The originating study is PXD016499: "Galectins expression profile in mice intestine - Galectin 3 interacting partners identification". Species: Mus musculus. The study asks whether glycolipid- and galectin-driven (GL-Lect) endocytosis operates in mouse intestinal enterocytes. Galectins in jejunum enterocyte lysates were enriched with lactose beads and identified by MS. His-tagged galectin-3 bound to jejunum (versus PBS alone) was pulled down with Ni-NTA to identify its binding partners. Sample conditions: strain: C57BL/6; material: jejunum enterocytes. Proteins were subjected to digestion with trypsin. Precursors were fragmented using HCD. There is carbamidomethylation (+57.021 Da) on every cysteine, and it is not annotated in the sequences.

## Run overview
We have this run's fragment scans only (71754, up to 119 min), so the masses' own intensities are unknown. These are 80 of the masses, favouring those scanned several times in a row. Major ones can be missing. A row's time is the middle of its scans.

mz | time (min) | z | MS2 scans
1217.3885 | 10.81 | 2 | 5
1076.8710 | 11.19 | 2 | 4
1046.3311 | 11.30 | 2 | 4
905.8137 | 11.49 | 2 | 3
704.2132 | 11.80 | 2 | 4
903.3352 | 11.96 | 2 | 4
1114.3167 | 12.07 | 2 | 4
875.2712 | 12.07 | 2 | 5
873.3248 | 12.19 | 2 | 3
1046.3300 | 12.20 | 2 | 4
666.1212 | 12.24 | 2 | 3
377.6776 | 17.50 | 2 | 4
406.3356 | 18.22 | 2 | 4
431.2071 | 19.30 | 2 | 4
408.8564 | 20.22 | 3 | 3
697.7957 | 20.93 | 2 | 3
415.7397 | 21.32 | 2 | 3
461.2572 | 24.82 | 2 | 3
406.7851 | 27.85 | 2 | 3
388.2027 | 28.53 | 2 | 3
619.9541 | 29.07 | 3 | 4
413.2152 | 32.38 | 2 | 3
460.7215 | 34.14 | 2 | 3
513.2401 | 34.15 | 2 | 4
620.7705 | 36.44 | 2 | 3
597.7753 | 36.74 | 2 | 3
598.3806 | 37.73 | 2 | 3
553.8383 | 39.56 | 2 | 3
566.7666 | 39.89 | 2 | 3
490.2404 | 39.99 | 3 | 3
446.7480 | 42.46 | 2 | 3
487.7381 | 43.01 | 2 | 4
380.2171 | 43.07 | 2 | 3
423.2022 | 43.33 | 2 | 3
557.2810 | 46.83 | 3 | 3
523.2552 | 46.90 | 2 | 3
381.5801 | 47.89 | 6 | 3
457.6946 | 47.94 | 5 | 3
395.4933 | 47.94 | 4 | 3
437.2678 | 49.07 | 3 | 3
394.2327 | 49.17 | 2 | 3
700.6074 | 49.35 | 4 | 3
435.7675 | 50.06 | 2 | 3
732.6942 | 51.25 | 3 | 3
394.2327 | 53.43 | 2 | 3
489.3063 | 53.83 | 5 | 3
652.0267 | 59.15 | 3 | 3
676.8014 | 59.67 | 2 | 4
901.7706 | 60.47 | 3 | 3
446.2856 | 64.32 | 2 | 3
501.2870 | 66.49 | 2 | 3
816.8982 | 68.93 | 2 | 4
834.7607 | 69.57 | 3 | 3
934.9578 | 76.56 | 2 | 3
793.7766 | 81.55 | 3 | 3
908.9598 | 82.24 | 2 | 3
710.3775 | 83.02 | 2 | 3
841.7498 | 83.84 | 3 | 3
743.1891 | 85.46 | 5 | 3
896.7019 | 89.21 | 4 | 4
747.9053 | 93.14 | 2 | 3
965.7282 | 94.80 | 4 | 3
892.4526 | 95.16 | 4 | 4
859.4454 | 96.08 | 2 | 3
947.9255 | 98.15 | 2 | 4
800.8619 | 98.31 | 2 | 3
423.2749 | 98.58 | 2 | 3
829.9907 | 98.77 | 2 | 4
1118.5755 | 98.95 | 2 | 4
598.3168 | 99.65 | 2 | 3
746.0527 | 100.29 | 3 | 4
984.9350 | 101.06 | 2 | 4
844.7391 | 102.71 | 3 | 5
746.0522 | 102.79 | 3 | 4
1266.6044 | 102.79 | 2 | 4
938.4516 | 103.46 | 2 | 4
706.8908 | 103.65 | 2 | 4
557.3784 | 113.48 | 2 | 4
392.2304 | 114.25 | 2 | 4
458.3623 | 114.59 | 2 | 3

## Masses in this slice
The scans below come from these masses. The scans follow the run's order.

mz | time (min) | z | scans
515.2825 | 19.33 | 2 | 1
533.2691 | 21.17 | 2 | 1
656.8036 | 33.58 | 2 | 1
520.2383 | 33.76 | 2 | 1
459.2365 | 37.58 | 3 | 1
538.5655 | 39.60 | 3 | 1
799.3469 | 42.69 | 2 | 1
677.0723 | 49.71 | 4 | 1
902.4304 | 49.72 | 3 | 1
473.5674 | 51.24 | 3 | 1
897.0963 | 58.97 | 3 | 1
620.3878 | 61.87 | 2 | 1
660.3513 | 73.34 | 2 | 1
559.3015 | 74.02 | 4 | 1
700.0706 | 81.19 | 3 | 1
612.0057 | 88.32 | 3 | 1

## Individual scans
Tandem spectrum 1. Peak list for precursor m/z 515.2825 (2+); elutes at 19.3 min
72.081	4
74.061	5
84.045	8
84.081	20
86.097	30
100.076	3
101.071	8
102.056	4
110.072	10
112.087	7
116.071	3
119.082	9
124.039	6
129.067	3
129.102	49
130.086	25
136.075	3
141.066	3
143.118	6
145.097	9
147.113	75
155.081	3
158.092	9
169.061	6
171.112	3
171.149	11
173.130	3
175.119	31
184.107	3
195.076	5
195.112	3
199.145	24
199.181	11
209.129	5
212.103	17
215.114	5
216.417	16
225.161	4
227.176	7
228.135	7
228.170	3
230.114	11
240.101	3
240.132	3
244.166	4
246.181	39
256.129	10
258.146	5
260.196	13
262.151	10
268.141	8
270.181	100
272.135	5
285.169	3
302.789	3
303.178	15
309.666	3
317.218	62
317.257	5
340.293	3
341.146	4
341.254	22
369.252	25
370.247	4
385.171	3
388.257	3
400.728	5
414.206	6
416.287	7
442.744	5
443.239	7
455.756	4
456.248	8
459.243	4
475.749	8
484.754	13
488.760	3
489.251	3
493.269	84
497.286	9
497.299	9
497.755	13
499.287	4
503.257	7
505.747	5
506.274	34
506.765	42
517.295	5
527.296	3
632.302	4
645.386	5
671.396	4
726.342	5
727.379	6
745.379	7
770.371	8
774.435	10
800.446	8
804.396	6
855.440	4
Fragment ions: 74.06 immonium T; 84.05 immonium E-H2O; 84.08 immonium K-NH3; 86.10 immonium L/I; 100.08 a1+; 101.07 immonium Q; 102.06 immonium E; 129.10 y1-H2O+; 130.09 y1-NH3+; 147.11 y1+; 228.14 a2+; 256.13 b2+; 260.20 y2+; 370.25 y3-H2O+; 385.17 b3+; 388.26 y3+; 442.74 y7-H2O++; 443.24 y7-NH3++; 499.29 y4-H2O+; 506.27 parent-H2O++; 506.77 parent-NH3++; 517.30 y4+; 645.39 y5+; 770.37 b6+; 774.44 y6+
Match: [+26.0157]-TQEKEQIK, 45%; alternatively anything else, 55%

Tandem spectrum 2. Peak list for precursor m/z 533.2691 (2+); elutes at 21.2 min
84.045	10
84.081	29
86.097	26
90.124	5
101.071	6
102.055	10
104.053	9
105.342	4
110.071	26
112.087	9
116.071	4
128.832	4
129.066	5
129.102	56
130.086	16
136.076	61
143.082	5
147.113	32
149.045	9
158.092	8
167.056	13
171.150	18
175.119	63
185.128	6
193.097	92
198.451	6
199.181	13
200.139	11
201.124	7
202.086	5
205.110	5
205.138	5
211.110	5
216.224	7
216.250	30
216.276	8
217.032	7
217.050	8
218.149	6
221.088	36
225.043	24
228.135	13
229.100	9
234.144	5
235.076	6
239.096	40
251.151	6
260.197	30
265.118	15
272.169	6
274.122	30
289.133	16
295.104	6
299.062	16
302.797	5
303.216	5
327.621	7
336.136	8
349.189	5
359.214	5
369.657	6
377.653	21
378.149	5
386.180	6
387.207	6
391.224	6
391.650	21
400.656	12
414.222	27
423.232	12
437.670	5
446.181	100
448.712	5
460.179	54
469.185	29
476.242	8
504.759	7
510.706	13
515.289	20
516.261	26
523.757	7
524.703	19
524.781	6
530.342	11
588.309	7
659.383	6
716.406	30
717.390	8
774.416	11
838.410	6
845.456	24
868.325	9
Fragment ions: 84.05 immonium E-H2O; 84.08 immonium K-NH3; 86.10 immonium L/I; 102.06 immonium E; 112.09 immonium R-NH3; 129.10 y1-H2O+; 130.09 y1-NH3+; 136.08 immonium Y; 147.11 y1+; 193.10 a2+; 221.09 b2+; 303.22 y2+; 414.22 y7-H2O++; 423.23 y7++; 504.76 y8++; 530.34 y4+; 659.38 y5+; 716.41 y6+; 845.46 y7+
Match: GYEGENLRK, 99%

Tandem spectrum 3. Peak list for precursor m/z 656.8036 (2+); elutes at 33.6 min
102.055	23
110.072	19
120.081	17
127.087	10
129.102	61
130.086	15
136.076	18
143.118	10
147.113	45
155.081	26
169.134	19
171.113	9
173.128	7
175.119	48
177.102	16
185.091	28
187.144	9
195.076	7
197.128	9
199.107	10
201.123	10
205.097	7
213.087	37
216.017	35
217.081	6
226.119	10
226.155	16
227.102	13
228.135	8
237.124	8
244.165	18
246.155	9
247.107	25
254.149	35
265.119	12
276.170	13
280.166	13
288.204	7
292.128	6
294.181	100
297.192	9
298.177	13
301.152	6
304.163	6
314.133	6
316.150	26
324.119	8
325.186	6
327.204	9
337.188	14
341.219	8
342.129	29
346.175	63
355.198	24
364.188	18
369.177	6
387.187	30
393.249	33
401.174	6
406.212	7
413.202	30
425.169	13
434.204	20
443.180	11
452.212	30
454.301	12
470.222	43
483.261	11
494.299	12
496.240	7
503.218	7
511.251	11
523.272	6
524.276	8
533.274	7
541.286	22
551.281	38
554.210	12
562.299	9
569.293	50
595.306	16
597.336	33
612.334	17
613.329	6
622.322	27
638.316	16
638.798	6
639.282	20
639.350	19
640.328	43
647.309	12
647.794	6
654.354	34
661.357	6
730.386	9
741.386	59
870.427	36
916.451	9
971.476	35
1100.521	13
Fragment ions: 102.06 immonium E; 175.12 y1+; 185.09 a2+; 195.08 b2-H2O+; 213.09 b2+; 294.18 internal-PPV; 304.16 y2+; 314.13 a3+; 324.12 b3-H2O+; 342.13 b3+; 425.17 b4-H2O+; 443.18 b4+; 483.26 y4-NH3+; 554.21 b5-H2O+; 597.34 y5+; 647.79 parent-H2O++; 654.35 y6+; 741.39 y7+; 870.43 y8+; 971.48 y9+; 1100.52 y10+
Match: DPETESGPPVER, 99%

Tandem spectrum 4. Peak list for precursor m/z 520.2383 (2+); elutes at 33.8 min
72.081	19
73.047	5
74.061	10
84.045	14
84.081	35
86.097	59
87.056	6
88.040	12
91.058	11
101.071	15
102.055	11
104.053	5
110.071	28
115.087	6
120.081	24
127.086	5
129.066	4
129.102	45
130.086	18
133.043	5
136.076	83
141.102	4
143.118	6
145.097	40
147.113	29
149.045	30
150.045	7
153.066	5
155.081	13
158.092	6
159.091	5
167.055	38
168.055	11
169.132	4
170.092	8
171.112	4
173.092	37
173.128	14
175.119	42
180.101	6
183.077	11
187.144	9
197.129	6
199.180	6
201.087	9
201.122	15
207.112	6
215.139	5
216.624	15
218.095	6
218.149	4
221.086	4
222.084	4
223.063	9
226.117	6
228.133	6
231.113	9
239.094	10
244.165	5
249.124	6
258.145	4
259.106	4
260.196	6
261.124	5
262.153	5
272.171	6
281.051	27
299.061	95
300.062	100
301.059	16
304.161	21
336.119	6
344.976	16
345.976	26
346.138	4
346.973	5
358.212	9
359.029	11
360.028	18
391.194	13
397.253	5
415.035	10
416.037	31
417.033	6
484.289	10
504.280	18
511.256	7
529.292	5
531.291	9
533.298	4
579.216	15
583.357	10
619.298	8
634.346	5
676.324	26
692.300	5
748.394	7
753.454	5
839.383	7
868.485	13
Fragment ions: 84.05 immonium E-H2O; 86.10 immonium L/I; 88.04 immonium D; 102.06 a1+; 136.08 immonium Y; 158.09 y1-NH3+; 173.09 a2+; 175.12 y1+; 183.08 b2-H2O+; 201.09 b2+; 304.16 y2+; 336.12 internal-YGD; 346.14 b3-H2O+; 391.19 y3+; 504.28 y4+; 619.30 y5+; 676.32 y6+; 839.38 y7+
Match: EAYGDLSER, 99%
Likely interfering peptide: TADGIVSHLK, 2+, precursor 520.79. Ions: 147.11 y1+; 260.20 y2+; 397.25 y3+; 484.29 y4+; 583.36 y5+; 868.49 y8+

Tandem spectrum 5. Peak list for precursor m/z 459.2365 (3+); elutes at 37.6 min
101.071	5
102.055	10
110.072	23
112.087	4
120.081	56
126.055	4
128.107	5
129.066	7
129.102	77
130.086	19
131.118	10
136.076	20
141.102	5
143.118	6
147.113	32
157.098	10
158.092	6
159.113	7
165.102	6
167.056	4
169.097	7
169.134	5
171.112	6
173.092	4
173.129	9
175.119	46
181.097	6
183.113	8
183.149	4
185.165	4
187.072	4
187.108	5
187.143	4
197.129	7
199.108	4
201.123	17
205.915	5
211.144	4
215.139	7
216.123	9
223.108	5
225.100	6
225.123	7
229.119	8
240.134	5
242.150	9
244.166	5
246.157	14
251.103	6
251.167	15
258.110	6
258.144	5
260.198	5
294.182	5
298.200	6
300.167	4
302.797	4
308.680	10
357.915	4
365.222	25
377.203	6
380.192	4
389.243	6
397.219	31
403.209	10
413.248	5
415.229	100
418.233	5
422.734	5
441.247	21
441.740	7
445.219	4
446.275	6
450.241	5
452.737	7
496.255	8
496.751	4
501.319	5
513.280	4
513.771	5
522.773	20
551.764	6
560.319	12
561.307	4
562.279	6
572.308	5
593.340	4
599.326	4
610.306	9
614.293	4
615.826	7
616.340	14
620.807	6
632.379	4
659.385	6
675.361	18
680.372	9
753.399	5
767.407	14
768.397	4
Fragment ions: 102.06 immonium E; 110.07 immonium H; 112.09 immonium R-NH3; 120.08 immonium F; 129.10 a2+; 157.10 b2+; 158.09 y1-NH3+; 175.12 y1+; 446.28 y4+; 452.74 y8++; 496.26 y9++; 551.76 y10-H2O++; 593.34 y5+; 610.31 y11++; 680.37 y6+; 767.41 y7+
Match: GVVESHSSFGTLR, 99%

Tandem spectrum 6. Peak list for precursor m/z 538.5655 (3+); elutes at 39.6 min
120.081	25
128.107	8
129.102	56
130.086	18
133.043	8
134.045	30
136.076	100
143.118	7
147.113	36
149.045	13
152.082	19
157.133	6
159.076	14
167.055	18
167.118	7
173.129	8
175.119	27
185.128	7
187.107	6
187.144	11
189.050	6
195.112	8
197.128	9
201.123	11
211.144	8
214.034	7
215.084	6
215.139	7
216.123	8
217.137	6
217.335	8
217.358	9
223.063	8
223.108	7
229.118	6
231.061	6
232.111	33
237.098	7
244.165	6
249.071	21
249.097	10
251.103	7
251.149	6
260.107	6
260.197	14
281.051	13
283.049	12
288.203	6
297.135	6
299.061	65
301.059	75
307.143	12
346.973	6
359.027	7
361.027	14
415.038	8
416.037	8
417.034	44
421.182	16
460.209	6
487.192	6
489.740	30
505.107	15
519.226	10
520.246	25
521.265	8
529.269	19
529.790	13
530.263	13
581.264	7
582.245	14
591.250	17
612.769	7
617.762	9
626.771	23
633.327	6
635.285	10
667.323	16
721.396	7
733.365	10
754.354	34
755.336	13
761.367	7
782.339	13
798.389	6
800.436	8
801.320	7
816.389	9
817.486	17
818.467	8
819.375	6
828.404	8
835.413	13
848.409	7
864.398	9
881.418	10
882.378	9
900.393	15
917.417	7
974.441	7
Fragment ions: 134.05 y1+; 136.08 immonium Y; 152.08 a1+; 231.06 y2-H2O+; 237.10 b2+; 249.07 y2+; 487.19 b4+; 519.23 b9++; 582.25 b11-H2O++; 591.25 b11++; 617.76 b12-H2O++; 626.77 b12++; 801.32 b7+; 882.38 b8-H2O+; 900.39 b8+
Match: [+42.0106]-HGSYENAVHSGALDD, 80%; alternatively anything else, 20%

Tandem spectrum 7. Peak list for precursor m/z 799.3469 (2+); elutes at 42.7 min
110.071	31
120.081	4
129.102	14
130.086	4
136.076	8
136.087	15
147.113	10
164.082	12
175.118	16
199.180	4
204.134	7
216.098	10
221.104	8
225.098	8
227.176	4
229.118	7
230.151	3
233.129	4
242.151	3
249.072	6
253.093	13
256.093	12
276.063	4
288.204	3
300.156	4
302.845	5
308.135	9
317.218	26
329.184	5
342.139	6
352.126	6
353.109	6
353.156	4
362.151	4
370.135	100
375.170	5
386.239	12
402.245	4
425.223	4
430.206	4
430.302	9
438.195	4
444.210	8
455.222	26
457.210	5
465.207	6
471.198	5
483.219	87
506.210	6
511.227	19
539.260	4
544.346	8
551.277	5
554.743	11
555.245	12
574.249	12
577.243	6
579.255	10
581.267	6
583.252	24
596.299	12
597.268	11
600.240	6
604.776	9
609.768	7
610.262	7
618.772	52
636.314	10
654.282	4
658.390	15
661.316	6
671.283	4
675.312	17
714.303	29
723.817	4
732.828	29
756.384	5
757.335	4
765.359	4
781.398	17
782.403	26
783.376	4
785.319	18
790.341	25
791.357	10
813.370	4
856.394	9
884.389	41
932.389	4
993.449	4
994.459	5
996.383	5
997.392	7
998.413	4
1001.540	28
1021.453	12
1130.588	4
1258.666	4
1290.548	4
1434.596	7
Fragment ions: 110.07 immonium H; 136.08 immonium Y; 136.09 a1+; 164.08 b1+; 216.10 internal-SGA; 221.10 b2+; 242.15 internal-GAL; 249.07 y2+; 300.16 internal-ALD; 308.14 b3+; 329.18 internal-SGAL; 353.16 internal-HSGA; 362.15 y3+; 471.20 b4+; 511.23 b9++; 554.74 b10++; 555.25 y11-H2O++; 574.25 b11-H2O++; 577.24 y6+; 583.25 b11++; 600.24 b5+; 609.77 b12-H2O++; 610.26 b12-NH3++; 618.77 b12++; 675.31 b13++; 714.30 y7+; 723.82 b14-H2O++; 732.83 b14++; 785.32 b7+; 790.34 parent-H2O++; 813.37 y8+; 856.39 a8+; 884.39 b8+; 993.45 a9+; 1021.45 b9+; 1290.55 y12+; 1434.60 y14+
Match: [+26.0157]-HGSYENAVHSGALDD, 85%; alternatively anything else, 15%

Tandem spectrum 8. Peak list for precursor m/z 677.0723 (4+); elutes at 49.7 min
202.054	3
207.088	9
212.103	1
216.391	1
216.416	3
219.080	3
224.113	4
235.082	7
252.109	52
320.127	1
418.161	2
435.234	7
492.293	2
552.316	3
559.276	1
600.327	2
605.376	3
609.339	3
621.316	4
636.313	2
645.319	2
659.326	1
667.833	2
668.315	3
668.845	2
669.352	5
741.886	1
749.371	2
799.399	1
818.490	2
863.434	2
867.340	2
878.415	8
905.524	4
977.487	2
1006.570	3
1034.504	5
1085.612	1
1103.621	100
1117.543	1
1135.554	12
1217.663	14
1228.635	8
Fragment ions: 559.28 y5-CH4SO+; 621.32 b10++; 668.85 b11-H2O++; 669.35 b11-NH3++; 741.89 b12++; 799.40 b13++; 863.43 b14++; 867.34 y7+; 977.49 b16++
Match: LRQLEDERNSLQDQLDEEM[+15.9949]EAK, 90%
Likely interfering peptide: HNPTSNVLFLGR, 2+, precursor 677.86. Ions: 252.11 b2+; 492.29 y4+; 605.38 y5+; 818.49 y7+; 905.52 y8+; 1006.57 y9+; 1103.62 y10+; 1217.66 y11+

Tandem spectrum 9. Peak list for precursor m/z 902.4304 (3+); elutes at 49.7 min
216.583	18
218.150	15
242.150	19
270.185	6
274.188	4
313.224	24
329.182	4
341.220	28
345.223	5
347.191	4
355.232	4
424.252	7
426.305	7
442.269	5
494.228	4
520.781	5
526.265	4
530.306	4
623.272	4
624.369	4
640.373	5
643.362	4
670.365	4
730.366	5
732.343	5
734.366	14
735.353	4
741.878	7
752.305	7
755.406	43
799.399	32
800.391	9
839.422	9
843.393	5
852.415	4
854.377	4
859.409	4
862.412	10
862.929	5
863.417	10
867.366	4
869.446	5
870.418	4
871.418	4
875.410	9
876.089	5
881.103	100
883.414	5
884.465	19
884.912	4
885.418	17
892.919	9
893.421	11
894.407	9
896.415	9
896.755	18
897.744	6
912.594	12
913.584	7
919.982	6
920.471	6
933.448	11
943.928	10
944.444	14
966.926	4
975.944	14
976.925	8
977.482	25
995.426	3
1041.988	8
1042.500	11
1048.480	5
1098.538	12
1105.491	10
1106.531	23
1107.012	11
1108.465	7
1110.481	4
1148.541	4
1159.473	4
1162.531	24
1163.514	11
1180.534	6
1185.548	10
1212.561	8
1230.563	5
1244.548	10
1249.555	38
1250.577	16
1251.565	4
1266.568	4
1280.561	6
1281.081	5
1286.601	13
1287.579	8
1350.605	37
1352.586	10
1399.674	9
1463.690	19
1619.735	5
Same neutral mass as scan 8, at another charge and at about the same time. Recurring here: scan 8's b12++, b13++, b14++ and b16++.
Fragment ions: 218.15 y2+; 329.18 y3-H2O+; 347.19 y3+; 494.23 y4+; 520.78 b8++; 623.27 y5+; 640.37 b5+; 741.88 b12++; 752.31 y6+; 755.41 b6+; 799.40 b13++; 863.42 b14++; 884.47 b7+; 896.42 parent-H2O+++; 896.76 parent-NH3+++; 919.98 b15++; 966.93 y16-H2O++; 975.94 y16++; 977.48 b16++; 1041.99 b17++; 1106.53 b18++; 1108.47 y9+; 1244.55 b20++; 1287.58 y21-H2O++
Match: LRQLEDERNSLQDQLDEEM[+15.9949]EAK, 98%

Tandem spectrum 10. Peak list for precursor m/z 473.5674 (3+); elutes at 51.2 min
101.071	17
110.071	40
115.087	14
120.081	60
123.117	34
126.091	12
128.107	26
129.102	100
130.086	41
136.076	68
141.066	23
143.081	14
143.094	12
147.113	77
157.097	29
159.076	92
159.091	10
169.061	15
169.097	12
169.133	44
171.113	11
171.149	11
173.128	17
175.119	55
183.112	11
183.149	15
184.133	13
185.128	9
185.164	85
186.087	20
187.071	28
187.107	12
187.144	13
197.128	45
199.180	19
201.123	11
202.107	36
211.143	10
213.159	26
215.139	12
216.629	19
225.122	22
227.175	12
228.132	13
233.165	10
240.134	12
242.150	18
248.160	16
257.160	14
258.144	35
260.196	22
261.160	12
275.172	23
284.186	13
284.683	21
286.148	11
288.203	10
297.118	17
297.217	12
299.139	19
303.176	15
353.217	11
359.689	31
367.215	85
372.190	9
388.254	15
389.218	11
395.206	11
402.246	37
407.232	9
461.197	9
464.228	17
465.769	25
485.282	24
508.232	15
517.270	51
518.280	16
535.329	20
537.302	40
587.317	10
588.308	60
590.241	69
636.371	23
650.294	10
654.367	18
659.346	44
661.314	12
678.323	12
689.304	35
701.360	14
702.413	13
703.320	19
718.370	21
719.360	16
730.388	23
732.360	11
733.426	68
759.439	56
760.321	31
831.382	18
Fragment ions: 101.07 immonium Q; 175.12 y1+; 286.15 y2-NH3+; 303.18 y2+; 402.25 y3+; 461.20 b3+; 517.27 y4+; 588.31 y5+; 590.24 b4+; 659.35 y6+; 661.31 a5+; 689.30 b5+; 730.39 y7+; 831.38 b7+
Match: [+26.0157]-RMM[+15.9949]EVAAADVQR, 45%; alternatively [+26.0157]-RM[+15.9949]MEVAAADVQR, 40%; alternatively anything else, 15%
Positional isomers that this scan does not fully resolve.

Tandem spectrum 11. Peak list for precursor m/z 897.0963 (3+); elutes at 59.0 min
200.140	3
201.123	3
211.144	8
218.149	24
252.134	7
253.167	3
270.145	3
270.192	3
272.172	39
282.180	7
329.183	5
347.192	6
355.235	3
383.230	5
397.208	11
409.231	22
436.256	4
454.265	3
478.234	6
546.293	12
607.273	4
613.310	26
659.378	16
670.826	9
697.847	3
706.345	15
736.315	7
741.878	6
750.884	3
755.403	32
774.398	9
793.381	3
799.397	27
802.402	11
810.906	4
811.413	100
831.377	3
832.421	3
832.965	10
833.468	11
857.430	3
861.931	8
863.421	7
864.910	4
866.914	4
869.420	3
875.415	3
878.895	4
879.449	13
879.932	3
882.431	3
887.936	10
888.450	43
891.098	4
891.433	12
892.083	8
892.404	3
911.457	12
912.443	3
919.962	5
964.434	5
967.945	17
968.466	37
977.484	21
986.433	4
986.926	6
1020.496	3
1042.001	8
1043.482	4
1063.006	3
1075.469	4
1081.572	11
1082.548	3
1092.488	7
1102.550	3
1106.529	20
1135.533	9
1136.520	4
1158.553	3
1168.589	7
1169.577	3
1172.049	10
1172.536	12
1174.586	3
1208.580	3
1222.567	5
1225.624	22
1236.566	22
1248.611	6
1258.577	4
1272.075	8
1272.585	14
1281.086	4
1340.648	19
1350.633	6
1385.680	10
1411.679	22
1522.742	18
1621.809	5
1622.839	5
Relative to scan 8, this peptide measures about 15.99 Da lighter. Recurring here: scan 8's b12++, b13++, b14++ and b16++.
Fragment ions: 200.14 y2-H2O+; 201.12 y2-NH3+; 218.15 y2+; 253.17 b2-NH3+; 270.19 b2+; 329.18 y3-H2O+; 347.19 y3+; 478.23 y4+; 607.27 y5+; 736.32 y6+; 741.88 b12++; 755.40 b6+; 799.40 b13++; 863.42 b14++; 891.10 parent-H2O+++; 891.43 parent-NH3+++; 911.46 b15-NH3++; 919.96 b15++; 964.43 y8+; 967.95 y16++; 968.47 b16-H2O++; 977.48 b16++; 1042.00 b17++; 1075.47 y9-NH3+; 1092.49 y9+; 1106.53 b18++; 1172.05 b19++; 1236.57 b20++; 1272.08 b21++; 1272.59 b21++ isotope
Match: LRQLEDERNSLQDQLDEEMEAK, 99%

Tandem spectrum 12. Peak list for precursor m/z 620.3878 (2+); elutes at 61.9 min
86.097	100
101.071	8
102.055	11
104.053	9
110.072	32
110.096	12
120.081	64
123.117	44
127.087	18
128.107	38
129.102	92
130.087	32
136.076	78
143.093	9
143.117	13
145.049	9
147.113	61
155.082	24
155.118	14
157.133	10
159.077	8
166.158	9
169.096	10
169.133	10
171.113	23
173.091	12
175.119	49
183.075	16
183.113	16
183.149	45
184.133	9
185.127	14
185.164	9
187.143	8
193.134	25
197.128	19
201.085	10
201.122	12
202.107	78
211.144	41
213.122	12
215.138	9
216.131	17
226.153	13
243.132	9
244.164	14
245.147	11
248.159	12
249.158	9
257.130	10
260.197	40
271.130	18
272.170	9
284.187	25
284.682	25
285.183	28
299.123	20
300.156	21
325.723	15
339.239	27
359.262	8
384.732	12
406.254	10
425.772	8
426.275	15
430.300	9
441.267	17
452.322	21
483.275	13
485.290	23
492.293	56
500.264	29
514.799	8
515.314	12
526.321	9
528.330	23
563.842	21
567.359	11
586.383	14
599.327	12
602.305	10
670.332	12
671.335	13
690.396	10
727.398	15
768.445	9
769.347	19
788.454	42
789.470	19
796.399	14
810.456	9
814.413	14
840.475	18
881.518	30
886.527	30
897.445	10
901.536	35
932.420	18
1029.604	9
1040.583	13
Fragment ions: 86.10 immonium L/I; 129.10 y1-H2O+; 130.09 y1-NH3+; 147.11 y1+; 183.15 a2+; 193.13 b2-H2O+; 211.14 b2+; 260.20 y2+; 285.18 y6-NH3++; 339.24 b3+; 359.26 y3+; 430.30 y4+; 452.32 b4+; 515.31 y10++; 586.38 y6+; 788.45 y8+; 810.46 b8+; 881.52 b9+; 901.54 y9+
Match: [+26.0157]-LAKLSDGVAVLK, 75%; alternatively anything else, 25%

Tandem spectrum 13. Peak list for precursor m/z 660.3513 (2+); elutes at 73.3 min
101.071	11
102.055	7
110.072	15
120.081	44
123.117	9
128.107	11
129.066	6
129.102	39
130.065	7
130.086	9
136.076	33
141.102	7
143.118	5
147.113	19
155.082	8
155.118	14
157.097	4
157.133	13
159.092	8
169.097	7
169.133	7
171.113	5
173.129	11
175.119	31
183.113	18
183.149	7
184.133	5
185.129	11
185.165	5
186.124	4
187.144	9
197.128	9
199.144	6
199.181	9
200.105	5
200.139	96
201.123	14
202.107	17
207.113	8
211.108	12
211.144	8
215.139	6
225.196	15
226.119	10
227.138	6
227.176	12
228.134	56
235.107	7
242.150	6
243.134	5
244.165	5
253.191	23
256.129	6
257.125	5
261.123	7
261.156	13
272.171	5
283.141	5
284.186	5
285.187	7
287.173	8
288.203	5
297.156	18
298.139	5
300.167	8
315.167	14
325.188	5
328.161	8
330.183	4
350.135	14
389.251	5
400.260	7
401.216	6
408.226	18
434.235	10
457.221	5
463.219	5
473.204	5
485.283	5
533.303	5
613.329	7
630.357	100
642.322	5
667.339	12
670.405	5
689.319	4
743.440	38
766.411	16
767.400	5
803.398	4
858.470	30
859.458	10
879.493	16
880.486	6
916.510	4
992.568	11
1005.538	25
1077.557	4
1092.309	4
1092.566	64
Fragment ions: 120.08 immonium F; 173.13 internal-LS-CO; 175.12 y1+; 183.11 internal-LS-H2O; 183.15 internal-IP-CO; 200.14 a2+; 201.12 internal-LS; 207.11 internal-SF-CO; 211.11 b2-NH3+; 211.14 internal-IP; 228.13 b2+; 235.11 internal-SF; 256.13 internal-PTG; 287.17 a3+; 288.20 y2+; 297.16 b3-H2O+; 298.14 b3-NH3+; 315.17 b3+; 350.14 internal-SFD; 463.22 internal-LSFD; 533.30 y5+; 613.33 y6-NH3+; 630.36 y6+; 743.44 y7+; 858.47 y8+; 1005.54 y9+; 1092.57 y10+
Match: NLSFDIPTGSLR, 99%
Likely interfering peptide: GAAGALLVYDITR, 2+, precursor 660.37. Ions: 129.07 b2+; 200.11 b3+; 257.13 b4+; 328.16 b5+; 389.25 y3+; 667.34 y5+; 766.41 y6+; 879.49 y7+

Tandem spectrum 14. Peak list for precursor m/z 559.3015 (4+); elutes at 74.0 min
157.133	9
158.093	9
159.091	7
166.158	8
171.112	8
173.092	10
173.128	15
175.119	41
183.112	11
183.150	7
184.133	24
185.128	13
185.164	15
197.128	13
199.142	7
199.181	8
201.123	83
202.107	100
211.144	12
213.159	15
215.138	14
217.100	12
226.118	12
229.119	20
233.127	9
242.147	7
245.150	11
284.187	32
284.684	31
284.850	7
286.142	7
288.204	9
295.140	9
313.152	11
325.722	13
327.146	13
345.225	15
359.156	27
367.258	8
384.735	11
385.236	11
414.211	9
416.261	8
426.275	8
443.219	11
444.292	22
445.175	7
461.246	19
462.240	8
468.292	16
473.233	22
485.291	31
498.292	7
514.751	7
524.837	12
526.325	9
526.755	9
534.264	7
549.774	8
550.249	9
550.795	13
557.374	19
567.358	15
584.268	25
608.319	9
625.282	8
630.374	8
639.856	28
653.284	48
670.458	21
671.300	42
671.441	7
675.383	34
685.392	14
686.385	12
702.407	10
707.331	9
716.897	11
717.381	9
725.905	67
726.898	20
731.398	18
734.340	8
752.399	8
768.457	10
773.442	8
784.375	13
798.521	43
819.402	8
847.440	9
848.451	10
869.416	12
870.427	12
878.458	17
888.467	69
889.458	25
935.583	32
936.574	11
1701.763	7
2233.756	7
Fragment ions: 158.09 y1-NH3+; 175.12 y1+; 226.12 b2-H2O+; 295.14 internal-PQS-H2O; 313.15 internal-PQS; 327.15 b6-H2O++; 345.23 y3+; 359.16 b3+; 443.22 b8++; 444.29 y4+; 468.29 y8++; 524.84 y9++; 557.37 y5+; 584.27 b5+; 639.86 y11++; 653.28 b6-H2O+; 670.46 y6+; 671.30 b6+; 675.38 y12++; 716.90 y13-H2O++; 717.38 y13-NH3++; 725.91 y13++; 773.44 y14-H2O++; 784.38 b7+; 798.52 y7+; 935.58 y8+
Match: KDDPQSITADDLHQLLVVAR, 99%

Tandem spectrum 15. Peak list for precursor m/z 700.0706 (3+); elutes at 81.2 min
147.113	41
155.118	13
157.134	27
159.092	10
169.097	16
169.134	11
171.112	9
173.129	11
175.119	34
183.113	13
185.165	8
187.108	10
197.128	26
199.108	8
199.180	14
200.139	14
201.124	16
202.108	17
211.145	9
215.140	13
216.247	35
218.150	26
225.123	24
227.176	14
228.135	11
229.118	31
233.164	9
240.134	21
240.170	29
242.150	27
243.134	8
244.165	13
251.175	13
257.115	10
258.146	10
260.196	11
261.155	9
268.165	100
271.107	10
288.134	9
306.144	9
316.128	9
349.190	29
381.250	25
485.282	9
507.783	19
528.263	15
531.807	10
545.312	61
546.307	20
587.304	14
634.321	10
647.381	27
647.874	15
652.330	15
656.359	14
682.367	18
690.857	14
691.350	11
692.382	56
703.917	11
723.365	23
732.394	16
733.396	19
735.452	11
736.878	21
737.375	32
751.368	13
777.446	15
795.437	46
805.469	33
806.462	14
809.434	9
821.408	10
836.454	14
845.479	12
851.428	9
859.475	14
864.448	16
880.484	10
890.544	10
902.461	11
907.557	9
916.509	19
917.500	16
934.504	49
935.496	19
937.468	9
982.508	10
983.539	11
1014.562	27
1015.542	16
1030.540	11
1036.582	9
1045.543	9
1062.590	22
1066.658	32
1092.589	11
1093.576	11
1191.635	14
Fragment ions: no assignments
Match: none found

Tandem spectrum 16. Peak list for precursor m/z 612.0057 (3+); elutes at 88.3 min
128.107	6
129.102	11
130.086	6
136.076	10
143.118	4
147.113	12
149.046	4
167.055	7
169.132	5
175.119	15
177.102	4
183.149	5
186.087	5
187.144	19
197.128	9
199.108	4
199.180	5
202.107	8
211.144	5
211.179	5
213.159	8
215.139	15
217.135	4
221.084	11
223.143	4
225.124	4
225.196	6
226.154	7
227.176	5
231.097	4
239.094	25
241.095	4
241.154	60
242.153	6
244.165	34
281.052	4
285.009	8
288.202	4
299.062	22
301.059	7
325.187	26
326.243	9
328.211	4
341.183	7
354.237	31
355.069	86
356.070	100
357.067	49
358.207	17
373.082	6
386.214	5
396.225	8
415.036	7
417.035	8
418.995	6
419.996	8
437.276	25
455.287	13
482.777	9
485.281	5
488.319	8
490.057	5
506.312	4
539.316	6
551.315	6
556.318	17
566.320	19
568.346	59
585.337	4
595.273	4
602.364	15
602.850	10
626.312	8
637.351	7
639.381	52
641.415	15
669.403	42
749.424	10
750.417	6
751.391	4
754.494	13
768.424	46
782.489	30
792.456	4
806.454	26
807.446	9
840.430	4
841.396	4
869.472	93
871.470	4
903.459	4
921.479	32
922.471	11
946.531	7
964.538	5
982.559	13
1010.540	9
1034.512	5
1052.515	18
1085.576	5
Fragment ions: 175.12 y1+; 288.20 y2+; 386.21 b3+; 488.32 y4+; 556.32 b5+; 585.34 y5-NH3+; 602.36 y5+; 669.40 b6+; 749.42 y6+; 754.49 a7+; 782.49 b7+; 806.45 y7+; 903.46 y8-H2O+; 921.48 y8+; 1010.54 b9-H2O+; 1034.51 y9-H2O+; 1052.52 y9+; 1085.58 b10+
Match: RTQLGLLMDGFNSLLR, 99%

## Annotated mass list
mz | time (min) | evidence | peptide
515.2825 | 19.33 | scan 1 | [+26.0157]-TQEKEQIK (only a guess)
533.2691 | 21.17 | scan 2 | GYEGENLRK
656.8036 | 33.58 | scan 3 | DPETESGPPVER
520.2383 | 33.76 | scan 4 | EAYGDLSER
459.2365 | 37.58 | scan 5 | GVVESHSSFGTLR
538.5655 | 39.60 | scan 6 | [+42.0106]-HGSYENAVHSGALDD (uncertain)
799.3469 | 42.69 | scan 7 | [+26.0157]-HGSYENAVHSGALDD
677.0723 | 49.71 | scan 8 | LRQLEDERNSLQDQLDEEM[+15.9949]EAK
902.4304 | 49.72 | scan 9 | LRQLEDERNSLQDQLDEEM[+15.9949]EAK
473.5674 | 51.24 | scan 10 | [+26.0157]-RMM[+15.9949]EVAAADVQR (site uncertain)
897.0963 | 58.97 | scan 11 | LRQLEDERNSLQDQLDEEMEAK
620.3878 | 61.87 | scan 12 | [+26.0157]-LAKLSDGVAVLK (uncertain)
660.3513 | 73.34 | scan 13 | NLSFDIPTGSLR
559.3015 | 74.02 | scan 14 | KDDPQSITADDLHQLLVVAR
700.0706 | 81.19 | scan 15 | unknown
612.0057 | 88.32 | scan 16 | RTQLGLLMDGFNSLLR